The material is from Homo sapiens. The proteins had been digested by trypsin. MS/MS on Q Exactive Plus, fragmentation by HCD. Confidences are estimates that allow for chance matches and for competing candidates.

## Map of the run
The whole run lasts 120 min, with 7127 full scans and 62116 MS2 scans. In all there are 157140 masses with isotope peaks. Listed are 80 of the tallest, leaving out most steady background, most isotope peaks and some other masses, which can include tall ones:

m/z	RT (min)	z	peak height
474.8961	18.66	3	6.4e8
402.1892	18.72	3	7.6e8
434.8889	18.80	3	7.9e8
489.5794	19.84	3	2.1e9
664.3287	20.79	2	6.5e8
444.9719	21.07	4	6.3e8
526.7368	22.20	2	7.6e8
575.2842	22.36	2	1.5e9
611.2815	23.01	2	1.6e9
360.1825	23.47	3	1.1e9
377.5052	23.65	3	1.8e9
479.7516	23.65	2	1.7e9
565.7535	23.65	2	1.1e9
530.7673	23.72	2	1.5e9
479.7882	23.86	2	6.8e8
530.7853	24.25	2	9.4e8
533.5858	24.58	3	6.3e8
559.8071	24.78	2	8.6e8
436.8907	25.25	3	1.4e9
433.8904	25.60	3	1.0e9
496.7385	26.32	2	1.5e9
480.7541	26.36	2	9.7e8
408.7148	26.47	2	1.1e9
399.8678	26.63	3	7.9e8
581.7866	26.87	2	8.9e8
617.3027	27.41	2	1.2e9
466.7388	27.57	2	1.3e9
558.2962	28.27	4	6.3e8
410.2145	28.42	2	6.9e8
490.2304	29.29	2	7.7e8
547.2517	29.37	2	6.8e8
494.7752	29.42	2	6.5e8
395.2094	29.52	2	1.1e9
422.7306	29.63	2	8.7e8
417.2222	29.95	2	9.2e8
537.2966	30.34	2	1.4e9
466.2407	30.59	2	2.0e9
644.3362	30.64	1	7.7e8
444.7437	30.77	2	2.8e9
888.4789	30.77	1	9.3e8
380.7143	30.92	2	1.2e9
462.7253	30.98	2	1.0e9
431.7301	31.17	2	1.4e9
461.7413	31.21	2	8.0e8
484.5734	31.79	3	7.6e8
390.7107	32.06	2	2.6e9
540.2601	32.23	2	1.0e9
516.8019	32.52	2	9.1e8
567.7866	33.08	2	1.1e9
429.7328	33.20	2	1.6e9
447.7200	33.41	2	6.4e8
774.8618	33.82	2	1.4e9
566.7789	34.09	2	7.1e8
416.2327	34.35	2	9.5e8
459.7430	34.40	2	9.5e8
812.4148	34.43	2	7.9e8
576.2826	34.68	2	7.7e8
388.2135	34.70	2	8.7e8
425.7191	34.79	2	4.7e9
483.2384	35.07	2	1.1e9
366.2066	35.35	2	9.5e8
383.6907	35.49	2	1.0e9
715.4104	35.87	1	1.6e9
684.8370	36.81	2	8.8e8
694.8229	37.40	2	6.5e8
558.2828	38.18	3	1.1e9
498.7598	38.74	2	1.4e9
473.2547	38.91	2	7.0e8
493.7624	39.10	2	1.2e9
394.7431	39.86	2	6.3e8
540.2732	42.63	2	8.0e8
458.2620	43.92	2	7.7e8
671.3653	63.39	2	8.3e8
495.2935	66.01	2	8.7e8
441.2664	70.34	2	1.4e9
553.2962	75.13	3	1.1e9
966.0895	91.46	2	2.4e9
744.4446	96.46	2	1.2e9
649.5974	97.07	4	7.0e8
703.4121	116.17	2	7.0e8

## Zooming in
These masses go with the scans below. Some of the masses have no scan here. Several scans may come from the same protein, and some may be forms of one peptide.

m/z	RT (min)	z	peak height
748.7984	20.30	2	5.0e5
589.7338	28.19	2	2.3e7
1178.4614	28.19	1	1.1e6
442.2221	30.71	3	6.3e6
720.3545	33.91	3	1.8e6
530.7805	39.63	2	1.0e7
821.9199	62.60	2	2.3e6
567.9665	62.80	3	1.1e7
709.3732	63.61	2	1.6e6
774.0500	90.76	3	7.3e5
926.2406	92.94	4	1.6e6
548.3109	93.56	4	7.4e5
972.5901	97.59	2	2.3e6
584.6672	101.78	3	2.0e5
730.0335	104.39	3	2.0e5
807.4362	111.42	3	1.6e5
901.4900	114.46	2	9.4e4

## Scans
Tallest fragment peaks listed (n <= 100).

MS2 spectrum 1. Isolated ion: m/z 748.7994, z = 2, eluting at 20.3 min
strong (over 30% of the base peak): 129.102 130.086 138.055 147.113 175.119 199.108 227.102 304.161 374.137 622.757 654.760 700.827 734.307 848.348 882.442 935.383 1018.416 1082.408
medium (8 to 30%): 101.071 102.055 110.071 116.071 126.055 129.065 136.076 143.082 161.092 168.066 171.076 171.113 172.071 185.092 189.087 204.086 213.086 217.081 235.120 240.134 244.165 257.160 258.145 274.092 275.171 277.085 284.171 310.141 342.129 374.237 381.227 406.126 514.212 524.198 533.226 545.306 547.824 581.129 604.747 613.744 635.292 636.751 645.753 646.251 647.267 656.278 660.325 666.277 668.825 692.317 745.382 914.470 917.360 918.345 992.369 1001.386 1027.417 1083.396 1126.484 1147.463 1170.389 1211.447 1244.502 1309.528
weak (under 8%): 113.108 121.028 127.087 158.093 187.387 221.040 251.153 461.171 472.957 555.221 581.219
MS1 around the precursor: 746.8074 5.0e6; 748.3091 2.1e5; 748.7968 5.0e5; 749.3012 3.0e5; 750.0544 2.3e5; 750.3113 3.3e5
Peaks accounted for: y2 304.161, y11²⁺ 654.760, y8 935.383, y11-CH4SO²⁺ 622.757, y1 175.119, y9-CH4SO 1018.416, y6 734.307, internal PEM[Oxidation] 374.137, y9 1082.408, y7 848.348, y5 647.267, y11-NH3²⁺ 646.251, a3 258.145, a2 161.092, y10-CH4SO 1147.463, y10 1211.447, b2 189.087, y11-H2O²⁺ 645.753, y4 533.226, y8-NH3 918.345, y8-H2O 917.360, E immonium 102.055, b2-H2O 171.076, y1-NH3 158.093, internal SPEM[Oxidation] 461.171
Sequence: TSPEM[Oxidation]SNSNNDER [0.99]
Source protein: Telomere-associated protein RIF1 (RIF1, Q5UIP0)

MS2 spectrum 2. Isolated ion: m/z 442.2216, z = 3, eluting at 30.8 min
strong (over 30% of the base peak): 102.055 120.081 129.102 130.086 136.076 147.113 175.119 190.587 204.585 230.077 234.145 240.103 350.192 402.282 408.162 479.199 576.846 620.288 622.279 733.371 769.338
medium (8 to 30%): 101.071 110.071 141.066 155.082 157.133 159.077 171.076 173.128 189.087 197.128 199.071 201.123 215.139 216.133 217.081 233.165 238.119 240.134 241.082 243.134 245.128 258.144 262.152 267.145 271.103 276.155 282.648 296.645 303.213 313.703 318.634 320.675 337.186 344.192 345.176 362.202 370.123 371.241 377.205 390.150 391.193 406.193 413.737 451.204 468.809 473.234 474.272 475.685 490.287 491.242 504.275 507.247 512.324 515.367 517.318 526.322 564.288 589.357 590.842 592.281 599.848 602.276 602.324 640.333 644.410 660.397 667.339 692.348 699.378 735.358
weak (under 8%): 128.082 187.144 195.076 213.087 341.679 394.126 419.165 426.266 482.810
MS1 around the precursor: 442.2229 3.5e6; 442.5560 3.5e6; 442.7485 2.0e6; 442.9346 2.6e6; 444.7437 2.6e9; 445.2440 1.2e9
Peaks accounted for: F immonium 120.081, y1 175.119, E immonium 102.055, b6 733.371, b5 620.288, y4 592.281, y2 303.213, y4²⁺ 296.645, b5-H2O 602.276
Sequence: KFSC[Carbamidomethyl]PIC[Carbamidomethyl]EKR [0.90]
Source protein: Krueppel-like factor 13 (KLF13, Q9Y2Y9)

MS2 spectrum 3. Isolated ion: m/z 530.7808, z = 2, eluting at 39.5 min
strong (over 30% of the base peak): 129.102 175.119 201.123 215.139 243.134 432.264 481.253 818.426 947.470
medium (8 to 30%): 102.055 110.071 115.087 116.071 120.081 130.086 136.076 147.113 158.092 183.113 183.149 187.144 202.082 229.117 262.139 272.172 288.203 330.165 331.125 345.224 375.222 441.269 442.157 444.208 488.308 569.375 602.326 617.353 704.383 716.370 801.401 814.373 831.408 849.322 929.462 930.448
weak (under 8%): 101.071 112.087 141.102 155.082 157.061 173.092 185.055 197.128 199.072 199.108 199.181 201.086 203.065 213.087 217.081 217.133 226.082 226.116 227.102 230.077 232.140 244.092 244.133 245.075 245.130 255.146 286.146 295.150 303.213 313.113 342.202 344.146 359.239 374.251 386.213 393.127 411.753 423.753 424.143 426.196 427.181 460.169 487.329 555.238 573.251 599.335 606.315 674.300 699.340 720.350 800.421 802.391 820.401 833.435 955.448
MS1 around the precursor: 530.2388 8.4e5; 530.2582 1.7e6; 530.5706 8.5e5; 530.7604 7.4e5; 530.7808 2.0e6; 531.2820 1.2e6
Peaks accounted for: a2 215.139, y7 818.426, y1-H2O 129.102, b2 243.134, y8 947.470, y3 375.222, y2 262.139, y1 147.113, E immonium 102.055, internal ENS 331.125, y4 488.308, b4 444.208, y6 704.383, y7-NH3 801.401, y1-NH3 130.086, y8-NH3 930.448, internal SEL 330.165, y8-H2O 929.462, y5 617.353, internal ENS-H2O 313.113, b4-NH3 427.181, internal ENSE 460.169, b4-H2O 426.196, b5 573.251, y7-H2O 800.421, internal LLD 342.202, b5-H2O 555.238, y5-H2O 599.335
Sequence: IENSELLDK [0.99]
Source protein: Zinc finger CCCH-type antiviral protein 1 (ZC3HAV1, Q7Z2W4)
Likely co-fragmented peptide: DLDNAGELGR/2 at m/z 530.26, with y1 175.119, b2 229.117, y2 232.140, b3 344.146, y3 345.224, y6 602.326, y7 716.370

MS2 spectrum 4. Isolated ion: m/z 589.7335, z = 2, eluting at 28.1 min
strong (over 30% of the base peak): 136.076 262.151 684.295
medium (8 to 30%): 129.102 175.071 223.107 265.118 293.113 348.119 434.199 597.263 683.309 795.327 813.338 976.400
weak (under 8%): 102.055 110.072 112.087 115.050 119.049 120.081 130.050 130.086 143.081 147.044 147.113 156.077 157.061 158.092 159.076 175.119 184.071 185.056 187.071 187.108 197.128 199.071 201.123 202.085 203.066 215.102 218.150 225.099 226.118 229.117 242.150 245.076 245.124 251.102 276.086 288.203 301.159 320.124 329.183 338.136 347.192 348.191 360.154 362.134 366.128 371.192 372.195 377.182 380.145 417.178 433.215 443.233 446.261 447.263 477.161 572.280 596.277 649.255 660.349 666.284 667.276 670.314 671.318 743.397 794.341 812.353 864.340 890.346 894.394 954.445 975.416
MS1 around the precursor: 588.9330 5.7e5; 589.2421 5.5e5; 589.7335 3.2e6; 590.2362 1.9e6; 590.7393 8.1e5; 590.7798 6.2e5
Peaks accounted for: Y immonium 136.076, y6 684.295, y2 262.151, y7 813.338, y5 597.263, a2 175.071, y4 434.199, b3-H2O 348.119, internal YE 293.113, internal YE-CO 265.118, y7-H2O 795.327, internal SY-CO 223.107, y8 976.400, y1 175.119, b2 203.066, internal SYE-H2O 362.134, internal SY 251.102, E immonium 102.055, b2-H2O 185.056, internal SYE 380.145, y1-NH3 158.092, b3 366.128, y2-NH3 245.124, y6-H2O 666.284, y3 377.182, a3 338.136, R-NH3 immonium 112.087, y3-NH3 360.154, b4-H2O 477.161
Sequence: DSYESYGN[Deamidated]SR [0.99]
Source protein: RNA-binding motif protein, X chromosome (RBMX, P38159) (or a close relative)

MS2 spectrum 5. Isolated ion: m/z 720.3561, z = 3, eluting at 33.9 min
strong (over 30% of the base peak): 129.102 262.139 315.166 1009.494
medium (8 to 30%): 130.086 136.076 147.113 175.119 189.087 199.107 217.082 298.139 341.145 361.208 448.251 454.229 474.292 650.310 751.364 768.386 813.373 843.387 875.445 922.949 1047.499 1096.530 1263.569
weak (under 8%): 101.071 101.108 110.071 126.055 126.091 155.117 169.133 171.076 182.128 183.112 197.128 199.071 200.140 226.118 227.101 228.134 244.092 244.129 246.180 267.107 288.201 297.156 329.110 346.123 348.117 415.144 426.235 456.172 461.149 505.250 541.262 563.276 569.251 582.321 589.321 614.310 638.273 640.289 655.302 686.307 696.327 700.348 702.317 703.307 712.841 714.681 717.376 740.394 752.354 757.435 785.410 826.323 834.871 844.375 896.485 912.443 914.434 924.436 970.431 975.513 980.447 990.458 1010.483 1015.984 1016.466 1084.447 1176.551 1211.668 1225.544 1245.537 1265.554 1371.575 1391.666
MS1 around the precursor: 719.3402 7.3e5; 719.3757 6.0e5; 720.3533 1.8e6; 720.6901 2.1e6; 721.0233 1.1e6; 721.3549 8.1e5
Peaks accounted for: y1-H2O 129.102, b3 315.166, y2 262.139, internal SE 217.082, y1 147.113, y17²⁺ 922.949, y12 1263.569, b7 768.386, y10 1047.499, y3 361.208, internal SE-CO 189.087, y8 875.445, internal PEN 341.145, b16²⁺ 843.387, y4 474.292, y1-NH3 130.086, internal PENI 454.229, b3-NH3 298.139, b7-NH3 751.364, internal PE-CO 199.107, b2 200.140, a7 740.394, y5 589.321, y13 1391.666, b5 541.262, b6 655.302, internal SE-H2O 199.071, b6-NH3 638.273, a1 101.108, b3-H2O 297.156, y2-H2O 244.129, y11 1176.551, internal NI 228.134, internal PE 227.101, internal EN 244.092, p-NH3³⁺ 714.681, b2-NH3 183.112, internal PENIK 582.321, y19²⁺ 1015.984, b8 896.485, b14-H2O²⁺ 712.841, b16-NH3²⁺ 834.871, y9 990.458, y13²⁺ 696.327, y17-NH3²⁺ 914.434, b2-H2O 182.128, y6-NH3 700.348, Q immonium 101.071, y18²⁺ 980.447, y6 717.376, internal DPEN 456.172
Sequence: KADPENIKSEGDGTQDIVDK [0.99]
Source protein: Telomere-associated protein RIF1 (RIF1, Q5UIP0)

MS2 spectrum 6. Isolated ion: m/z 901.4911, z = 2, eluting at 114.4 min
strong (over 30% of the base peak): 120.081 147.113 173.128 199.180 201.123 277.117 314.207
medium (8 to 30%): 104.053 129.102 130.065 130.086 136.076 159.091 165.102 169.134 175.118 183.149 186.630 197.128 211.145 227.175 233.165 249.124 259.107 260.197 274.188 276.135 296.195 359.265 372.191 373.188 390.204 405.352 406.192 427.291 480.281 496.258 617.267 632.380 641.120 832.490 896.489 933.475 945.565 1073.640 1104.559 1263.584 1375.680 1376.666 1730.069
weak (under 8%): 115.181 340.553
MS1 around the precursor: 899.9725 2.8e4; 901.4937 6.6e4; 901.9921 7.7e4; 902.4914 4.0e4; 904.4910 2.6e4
Peaks accounted for: b2 201.123, b3 314.207, a2 173.128, y1 147.113, internal LL-CO 199.180, y5 632.380, y7 933.475, y2 260.197, y1-NH3 130.086, W immonium 159.091, y1-H2O 129.102, b3-H2O 296.195, y11 1375.680, b4 427.291, internal LL 227.175, y3 359.265, internal SWV 373.188
Sequence: SLLILDDVWDSWVLK [0.99]
Source protein: Apoptotic protease-activating factor 1 (APAF1, O14727)

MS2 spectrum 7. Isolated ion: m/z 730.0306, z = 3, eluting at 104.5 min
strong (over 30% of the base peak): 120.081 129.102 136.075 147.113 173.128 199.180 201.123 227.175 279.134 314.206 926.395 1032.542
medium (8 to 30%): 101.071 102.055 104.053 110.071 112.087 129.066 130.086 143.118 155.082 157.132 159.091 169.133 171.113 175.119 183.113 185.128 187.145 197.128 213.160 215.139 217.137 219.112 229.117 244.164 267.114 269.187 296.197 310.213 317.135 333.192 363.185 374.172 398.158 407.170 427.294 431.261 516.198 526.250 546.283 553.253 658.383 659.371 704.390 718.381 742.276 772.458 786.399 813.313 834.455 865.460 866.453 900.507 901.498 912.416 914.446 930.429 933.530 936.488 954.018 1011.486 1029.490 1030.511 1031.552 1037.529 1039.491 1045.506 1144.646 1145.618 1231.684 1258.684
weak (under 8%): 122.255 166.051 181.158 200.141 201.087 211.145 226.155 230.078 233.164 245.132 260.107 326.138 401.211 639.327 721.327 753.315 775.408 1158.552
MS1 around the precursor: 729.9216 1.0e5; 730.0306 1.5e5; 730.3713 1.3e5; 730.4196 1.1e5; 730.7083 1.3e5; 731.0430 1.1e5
Peaks accounted for: F immonium 120.081, Y immonium 136.075, y1-H2O 129.102, y1 147.113, b5²⁺ 279.134, Q immonium 101.071, b9-H2O 1011.486, y6 786.399, y1-NH3 130.086, b9 1029.490, b8 930.429, M immonium 104.053, y4 526.250, a1 102.055, b8-H2O 912.416, y7 914.446, y8 1045.506, y3 363.185, R-NH3 immonium 112.087, internal MQF 407.170, y5 639.327, b2 201.087
Sequence: EAEARPFEVLMQFLYTDK isolated at M+1 [0.99]
Source protein: Leucine-zipper-like transcriptional regulator 1 (LZTR1, Q8N653)

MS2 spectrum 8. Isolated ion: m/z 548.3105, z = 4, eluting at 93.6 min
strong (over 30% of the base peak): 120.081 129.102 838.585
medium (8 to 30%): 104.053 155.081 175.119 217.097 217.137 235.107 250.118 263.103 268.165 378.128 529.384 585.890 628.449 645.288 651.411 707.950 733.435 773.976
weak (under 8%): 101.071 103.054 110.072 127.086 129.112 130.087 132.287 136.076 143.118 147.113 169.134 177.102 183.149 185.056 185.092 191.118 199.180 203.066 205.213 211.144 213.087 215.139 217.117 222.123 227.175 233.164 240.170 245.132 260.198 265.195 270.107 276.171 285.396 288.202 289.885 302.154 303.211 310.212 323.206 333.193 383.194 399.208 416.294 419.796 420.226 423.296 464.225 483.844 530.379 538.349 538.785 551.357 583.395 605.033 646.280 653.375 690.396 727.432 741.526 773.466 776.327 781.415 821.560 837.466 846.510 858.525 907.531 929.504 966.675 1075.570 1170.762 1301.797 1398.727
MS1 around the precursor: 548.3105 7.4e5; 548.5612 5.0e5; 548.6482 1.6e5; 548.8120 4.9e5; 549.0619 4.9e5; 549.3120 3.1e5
Peaks accounted for: F immonium 120.081, y7 838.585, y1-H2O 129.102, M immonium 104.053, a2 235.107, y11²⁺ 651.411, b2 263.103, y12²⁺ 707.950, internal PGL 268.165, y5 628.449, internal LM-CO 217.137, y10²⁺ 585.890, internal PG 155.081, b3 378.128, b6 645.288, y10 1170.762, y13²⁺ 773.466, y15²⁺ 858.525, internal FK 276.171, y6 741.526, y8 966.675, internal DPG 270.107, internal LM 245.132, internal DP-CO 185.092, y1 147.113, b7 776.327, internal PGLM 399.208, y7²⁺ 419.796, y8²⁺ 483.844, internal LL-CO 199.180, y1-NH3 130.087, internal DP 213.087, y3 416.294, internal GLM 302.154, internal PG-CO 127.086, internal PL 211.144, internal PL-CO 183.149, internal LL 227.175, y16³⁺ 605.033, internal PLVL 423.296, y11 1301.797, y7-NH3 821.560, internal DPGL 383.194, internal GFK 333.193, internal PLV 310.212
Sequence: FDDPGLMLMGFKPLVLLK[Formyl]K [0.85]
Source protein: X-ray repair cross-complementing protein 6 (XRCC6, P12956)

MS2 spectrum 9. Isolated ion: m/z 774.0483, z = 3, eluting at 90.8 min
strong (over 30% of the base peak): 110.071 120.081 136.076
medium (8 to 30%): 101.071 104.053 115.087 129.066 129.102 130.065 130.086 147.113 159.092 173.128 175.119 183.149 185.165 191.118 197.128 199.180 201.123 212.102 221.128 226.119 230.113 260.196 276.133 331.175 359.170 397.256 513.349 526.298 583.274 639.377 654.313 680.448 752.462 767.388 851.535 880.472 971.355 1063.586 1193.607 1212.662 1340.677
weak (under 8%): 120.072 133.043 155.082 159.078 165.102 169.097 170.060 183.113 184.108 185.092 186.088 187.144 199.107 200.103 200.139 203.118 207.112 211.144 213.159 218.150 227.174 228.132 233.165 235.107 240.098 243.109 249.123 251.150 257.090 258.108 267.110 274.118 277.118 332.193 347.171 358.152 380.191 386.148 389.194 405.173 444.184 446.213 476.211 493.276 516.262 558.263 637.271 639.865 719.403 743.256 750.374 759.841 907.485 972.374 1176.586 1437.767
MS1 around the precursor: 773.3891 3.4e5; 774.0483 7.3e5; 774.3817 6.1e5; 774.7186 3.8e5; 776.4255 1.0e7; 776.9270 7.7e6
Peaks accounted for: nothing assigned
Sequence: unassigned

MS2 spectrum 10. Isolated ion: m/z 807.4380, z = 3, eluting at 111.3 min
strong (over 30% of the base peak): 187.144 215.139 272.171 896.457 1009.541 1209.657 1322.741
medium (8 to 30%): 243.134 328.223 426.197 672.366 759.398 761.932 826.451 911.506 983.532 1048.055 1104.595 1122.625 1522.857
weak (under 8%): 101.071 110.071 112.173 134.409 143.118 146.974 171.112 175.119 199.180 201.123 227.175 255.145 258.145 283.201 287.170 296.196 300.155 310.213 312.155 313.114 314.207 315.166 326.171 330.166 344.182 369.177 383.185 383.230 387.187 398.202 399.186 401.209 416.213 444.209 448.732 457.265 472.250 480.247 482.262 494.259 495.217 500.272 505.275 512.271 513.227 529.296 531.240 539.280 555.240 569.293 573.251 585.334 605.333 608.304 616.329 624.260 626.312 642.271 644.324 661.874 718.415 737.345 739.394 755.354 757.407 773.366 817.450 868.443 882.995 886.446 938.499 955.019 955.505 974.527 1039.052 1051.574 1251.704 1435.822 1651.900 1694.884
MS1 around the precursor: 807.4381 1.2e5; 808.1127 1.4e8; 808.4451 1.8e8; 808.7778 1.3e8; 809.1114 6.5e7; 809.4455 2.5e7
Peaks accounted for: nothing assigned
Sequence: none found

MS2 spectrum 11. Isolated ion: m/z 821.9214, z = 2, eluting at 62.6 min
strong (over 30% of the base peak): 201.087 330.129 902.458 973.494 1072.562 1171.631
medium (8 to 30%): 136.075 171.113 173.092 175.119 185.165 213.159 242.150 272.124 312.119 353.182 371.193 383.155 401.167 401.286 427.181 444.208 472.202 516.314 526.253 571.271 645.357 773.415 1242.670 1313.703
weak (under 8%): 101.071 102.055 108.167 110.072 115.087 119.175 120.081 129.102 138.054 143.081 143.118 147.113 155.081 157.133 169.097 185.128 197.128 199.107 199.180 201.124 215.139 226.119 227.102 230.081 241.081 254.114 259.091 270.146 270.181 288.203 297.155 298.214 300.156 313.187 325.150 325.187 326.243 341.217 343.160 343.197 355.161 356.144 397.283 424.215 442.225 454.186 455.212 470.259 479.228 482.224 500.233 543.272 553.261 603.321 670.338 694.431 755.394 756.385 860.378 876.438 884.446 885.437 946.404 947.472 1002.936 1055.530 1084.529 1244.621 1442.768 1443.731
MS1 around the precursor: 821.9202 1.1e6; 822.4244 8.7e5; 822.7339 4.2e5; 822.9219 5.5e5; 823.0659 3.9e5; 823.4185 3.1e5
Peaks accounted for: y9 1072.562, y8 973.494, b2 201.087, y10 1171.631, b3 330.129, y7 902.458, b5 472.202, y11 1242.670, y3 401.286, y1 175.119, b4 401.167, y6 773.415, b6 571.271, a2 173.092, internal EAA 272.124, b4-H2O 383.155, y4 516.314, internal AAV 242.150, y12 1313.703, a5 444.208, b3-H2O 312.119, internal AV 171.113, internal EAAV 371.193, y5 645.357, y2 288.203, E immonium 102.055, internal AA 143.081, internal VAE 300.156, internal AV-CO 143.118, internal EE 259.091, y7-H2O 884.446, internal EAA-H2O 254.114, y6-NH3 756.385, internal AAVV 341.217, b7 670.338, b6-H2O 553.261, internal EE-H2O 241.081, internal AVV 270.181, y7-NH3 885.437, y9-NH3 1055.530, Q immonium 101.071, internal AA-CO 115.087
Sequence: AEEAAVVAEQEDLLR [0.99]
Source protein: Golgin subfamily A member 1 (GOLGA1, Q92805)

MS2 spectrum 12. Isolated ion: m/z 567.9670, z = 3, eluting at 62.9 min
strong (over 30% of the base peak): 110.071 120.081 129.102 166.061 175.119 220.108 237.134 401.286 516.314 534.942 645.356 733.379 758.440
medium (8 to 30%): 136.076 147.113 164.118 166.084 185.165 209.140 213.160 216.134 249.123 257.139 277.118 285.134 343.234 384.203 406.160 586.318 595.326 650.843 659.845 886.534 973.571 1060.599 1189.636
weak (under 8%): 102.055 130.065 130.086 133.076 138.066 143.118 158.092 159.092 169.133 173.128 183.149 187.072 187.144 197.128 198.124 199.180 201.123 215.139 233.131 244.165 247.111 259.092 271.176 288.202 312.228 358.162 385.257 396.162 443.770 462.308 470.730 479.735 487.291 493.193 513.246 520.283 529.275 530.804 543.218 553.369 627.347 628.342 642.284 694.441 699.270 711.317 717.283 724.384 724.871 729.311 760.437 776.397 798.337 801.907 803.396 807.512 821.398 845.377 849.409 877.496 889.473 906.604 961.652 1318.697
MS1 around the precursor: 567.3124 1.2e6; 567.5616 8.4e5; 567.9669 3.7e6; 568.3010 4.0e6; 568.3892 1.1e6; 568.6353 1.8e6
Peaks accounted for: b2 237.134, y6 758.440, y5 645.356, H immonium 110.071, y12²⁺ 733.379, y1 175.119, F immonium 120.081, y3 401.286, y13³⁺ 534.942, y4 516.314, a2 209.140, internal FE 277.118, internal FE-CO 249.123, b3 384.203, y9 1060.599, internal HF 285.134, y11²⁺ 659.845, y7 886.534, y10 1189.636, y8 973.571, internal SK 216.134, y10²⁺ 595.326, y10-H2O²⁺ 586.318, y11-H2O²⁺ 650.843, internal FEE 406.160, internal HF-CO 257.139, y9²⁺ 530.804, E immonium 102.055, b5 642.284, y7²⁺ 443.770, y2 288.202, y8²⁺ 487.291, y5-H2O 627.347, b9²⁺ 529.275, y1-NH3 158.092, internal HFEE 543.218, b7-H2O 798.337, y2-NH3 271.176, y11 1318.697, y12-NH3²⁺ 724.871, b4 513.246, b6-H2O 711.317, y13²⁺ 801.907, internal FEES 493.193, internal LED 358.162, internal EE 259.092, internal SK-H2O 198.124
Sequence: VHFEESSKLEDLLR [0.99]
Source protein: X-ray repair cross-complementing protein 6 (XRCC6, P12956)

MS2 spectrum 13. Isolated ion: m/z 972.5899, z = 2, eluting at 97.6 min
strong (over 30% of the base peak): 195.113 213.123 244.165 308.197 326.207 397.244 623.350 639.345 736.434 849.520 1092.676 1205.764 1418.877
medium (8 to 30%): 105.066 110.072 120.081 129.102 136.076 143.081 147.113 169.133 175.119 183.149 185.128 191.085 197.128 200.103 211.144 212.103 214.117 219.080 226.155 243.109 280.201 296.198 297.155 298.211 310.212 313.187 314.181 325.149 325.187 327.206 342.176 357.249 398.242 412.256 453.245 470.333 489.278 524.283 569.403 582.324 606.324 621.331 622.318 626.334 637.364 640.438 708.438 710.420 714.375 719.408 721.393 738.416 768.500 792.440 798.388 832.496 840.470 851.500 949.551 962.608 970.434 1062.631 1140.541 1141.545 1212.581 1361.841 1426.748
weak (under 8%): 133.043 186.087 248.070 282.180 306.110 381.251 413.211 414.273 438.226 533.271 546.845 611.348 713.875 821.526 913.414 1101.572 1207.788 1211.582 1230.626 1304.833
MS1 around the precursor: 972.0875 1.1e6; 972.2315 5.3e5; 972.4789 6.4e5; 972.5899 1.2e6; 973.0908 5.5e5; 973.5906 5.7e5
Peaks accounted for: nothing assigned
Sequence: unassigned

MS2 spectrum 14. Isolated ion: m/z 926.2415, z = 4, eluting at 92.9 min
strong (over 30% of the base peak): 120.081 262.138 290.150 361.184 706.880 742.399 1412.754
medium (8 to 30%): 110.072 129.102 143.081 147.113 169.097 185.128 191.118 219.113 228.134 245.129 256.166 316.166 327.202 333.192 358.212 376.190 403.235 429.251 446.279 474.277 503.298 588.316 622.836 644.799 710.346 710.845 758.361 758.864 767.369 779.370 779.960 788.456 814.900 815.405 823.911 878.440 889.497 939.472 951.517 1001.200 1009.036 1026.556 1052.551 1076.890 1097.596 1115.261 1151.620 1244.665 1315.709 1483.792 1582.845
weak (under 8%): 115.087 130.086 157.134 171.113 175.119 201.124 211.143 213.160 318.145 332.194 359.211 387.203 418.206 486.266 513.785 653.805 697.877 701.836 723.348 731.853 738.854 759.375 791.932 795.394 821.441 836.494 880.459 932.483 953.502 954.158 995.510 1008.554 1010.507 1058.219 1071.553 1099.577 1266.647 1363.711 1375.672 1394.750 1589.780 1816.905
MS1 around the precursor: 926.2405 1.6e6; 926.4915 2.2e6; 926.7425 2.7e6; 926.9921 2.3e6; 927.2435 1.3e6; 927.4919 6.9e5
Peaks accounted for: b3 290.150, F immonium 120.081, y13 1412.754, b4 361.184, y13²⁺ 706.880, y14²⁺ 742.399, y2 262.138, y14 1483.792, y9 1026.556, internal AF 219.113, y1 147.113, a4 333.192, b5 474.277, a5 446.279, y8 889.497, y1-H2O 129.102, y10 1097.596, internal AP 169.097, b7 588.316, internal PAF 316.166, y7 788.456, internal AFAL 403.235, y11 1244.665, internal AL 185.128, H immonium 110.072, internal AF-CO 191.118, internal QV 228.134, b33³⁺ 1076.890, b2 143.081, y11²⁺ 622.836, y15 1582.845, y29³⁺ 1001.200, y12 1315.709, internal AL-CO 157.134, y1-NH3 130.086, internal APAF 387.203, b17-NH3 1589.780, y13-H2O²⁺ 697.877, internal LG 171.113, y9²⁺ 513.785, internal LS 201.124, b17-NH3²⁺ 795.394, internal LV 213.160, y15²⁺ 791.932, a2 115.087, y13-H2O 1394.750, y9-H2O 1008.554, internal FAL 332.194
Sequence: AAFALGGLGSGFASNREELSALVAPAFAHTSQVLVDK [0.99]
Source protein: Multifunctional protein CAD (CAD, P27708)

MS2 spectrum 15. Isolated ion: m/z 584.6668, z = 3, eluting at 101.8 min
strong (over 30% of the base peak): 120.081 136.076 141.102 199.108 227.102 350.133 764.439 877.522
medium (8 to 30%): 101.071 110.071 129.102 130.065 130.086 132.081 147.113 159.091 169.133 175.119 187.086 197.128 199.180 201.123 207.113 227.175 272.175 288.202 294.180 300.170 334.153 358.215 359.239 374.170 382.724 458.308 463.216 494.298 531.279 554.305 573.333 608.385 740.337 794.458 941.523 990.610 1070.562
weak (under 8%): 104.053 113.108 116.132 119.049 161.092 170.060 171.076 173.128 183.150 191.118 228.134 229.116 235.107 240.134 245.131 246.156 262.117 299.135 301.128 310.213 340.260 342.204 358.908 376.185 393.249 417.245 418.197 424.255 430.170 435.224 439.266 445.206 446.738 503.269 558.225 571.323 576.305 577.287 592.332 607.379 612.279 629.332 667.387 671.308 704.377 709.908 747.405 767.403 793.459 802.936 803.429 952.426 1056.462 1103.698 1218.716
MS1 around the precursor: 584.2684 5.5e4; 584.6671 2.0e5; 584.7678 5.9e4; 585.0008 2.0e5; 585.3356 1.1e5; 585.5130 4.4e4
Peaks accounted for: y6 764.439, F immonium 120.081, internal SFD 350.133, y7 877.522, W immonium 159.091, a2 272.175, H immonium 110.071, y8 990.610, y1 175.119, internal SFDL 463.216, y6²⁺ 382.724, y4 554.305, b2 300.170, y2 288.202, internal FDL 376.185, y10 1218.716, y7²⁺ 439.266, internal DLL 342.204, y5 667.387, internal LLL 340.260, y9 1103.698, y3 417.245
Sequence: IWSFDLLLPLHELR [0.99]
Source protein: Apoptotic protease-activating factor 1 (APAF1, O14727)

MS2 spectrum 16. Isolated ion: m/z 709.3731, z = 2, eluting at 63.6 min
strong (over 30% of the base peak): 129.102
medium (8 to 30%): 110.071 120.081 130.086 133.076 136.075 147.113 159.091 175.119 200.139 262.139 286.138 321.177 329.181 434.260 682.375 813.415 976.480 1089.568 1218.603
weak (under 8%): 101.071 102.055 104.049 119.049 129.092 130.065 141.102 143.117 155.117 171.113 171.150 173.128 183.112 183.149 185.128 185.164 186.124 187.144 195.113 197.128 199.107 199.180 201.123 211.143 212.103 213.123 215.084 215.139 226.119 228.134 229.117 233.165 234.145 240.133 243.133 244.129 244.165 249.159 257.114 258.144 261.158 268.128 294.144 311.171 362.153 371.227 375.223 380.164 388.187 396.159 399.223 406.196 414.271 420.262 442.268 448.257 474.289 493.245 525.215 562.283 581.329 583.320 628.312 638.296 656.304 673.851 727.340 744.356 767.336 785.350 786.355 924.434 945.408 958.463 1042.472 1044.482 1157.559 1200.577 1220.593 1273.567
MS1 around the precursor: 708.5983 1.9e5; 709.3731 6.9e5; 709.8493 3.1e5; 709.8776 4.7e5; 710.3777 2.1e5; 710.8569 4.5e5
Peaks accounted for: y1-H2O 129.102, b2 200.139, y1 147.113, y8 976.480, F immonium 120.081, b3 329.181, y1-NH3 130.086, y10 1218.603, y3 321.177, Y immonium 136.075, y7 813.415, y6 682.375, y9 1089.568, y4 434.260, y5 581.329, y2 234.145, b3-H2O 311.171, b4 442.268, internal KE-H2O 240.133, internal EI-CO 215.139, b2-NH3 183.112, internal EIY 406.196, internal LS-CO 173.128, internal LS 201.123, y11²⁺ 673.851, E immonium 102.055, a4 414.271, internal FL 261.158, internal YMT 396.159, internal KEI 371.227, internal KE 258.144, y8-H2O 958.463, internal EI 243.133, internal EIY-H2O 388.187, internal MTFL 493.245, internal MTF 380.164, internal MTF-H2O 362.153, internal FL-CO 233.165
Sequence: AKEIYMTFLSSK [0.99]
Source protein: Regulator of G-protein signaling 10 (RGS10, O43665)

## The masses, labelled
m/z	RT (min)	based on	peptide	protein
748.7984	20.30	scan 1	TSPEM[Oxidation]SNSNNDER	RIF1
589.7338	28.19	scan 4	DSYESYGN[Deamidated]SR	RBMX (or a close relative)
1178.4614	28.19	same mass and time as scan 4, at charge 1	DSYESYGN[Deamidated]SR	RBMX (or a close relative)
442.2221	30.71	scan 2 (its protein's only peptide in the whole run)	KFSC[Carbamidomethyl]PIC[Carbamidomethyl]EKR	KLF13 (rests on one peptide)
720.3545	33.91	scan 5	KADPENIKSEGDGTQDIVDK	RIF1
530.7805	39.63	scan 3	IENSELLDK	ZC3HAV1
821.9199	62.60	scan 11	AEEAAVVAEQEDLLR	GOLGA1
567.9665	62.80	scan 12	VHFEESSKLEDLLR	XRCC6
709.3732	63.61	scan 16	AKEIYMTFLSSK	RGS10
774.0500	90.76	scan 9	unlabelled	-
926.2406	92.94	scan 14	AAFALGGLGSGFASNREELSALVAPAFAHTSQVLVDK	CAD
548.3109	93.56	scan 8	FDDPGLMLMGFKPLVLLK[Formyl]K	XRCC6
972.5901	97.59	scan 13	unlabelled	-
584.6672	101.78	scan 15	IWSFDLLLPLHELR	APAF1
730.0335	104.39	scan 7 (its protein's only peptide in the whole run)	EAEARPFEVLMQFLYTDK isolated at M+1	LZTR1 (rests on one peptide)
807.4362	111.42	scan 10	unlabelled	-
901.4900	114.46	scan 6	SLLILDDVWDSWVLK	APAF1

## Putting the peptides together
- Scans 1 and 5: 2 peptides of Telomere-associated protein RIF1 (RIF1, Q5UIP0). These scans cover residues 1161-1173 and 1505-1524 of its 2472 residues.
- Scans 6 and 15: 2 peptides of Apoptotic protease-activating factor 1 (APAF1, O14727). These scans cover residues 238-252 and 1111-1124 of its 1248 residues.
- Scans 8 and 12: 2 peptides of X-ray repair cross-complementing protein 6 (XRCC6, P12956). These scans cover residues 231-244 and 340-358 of its 609 residues.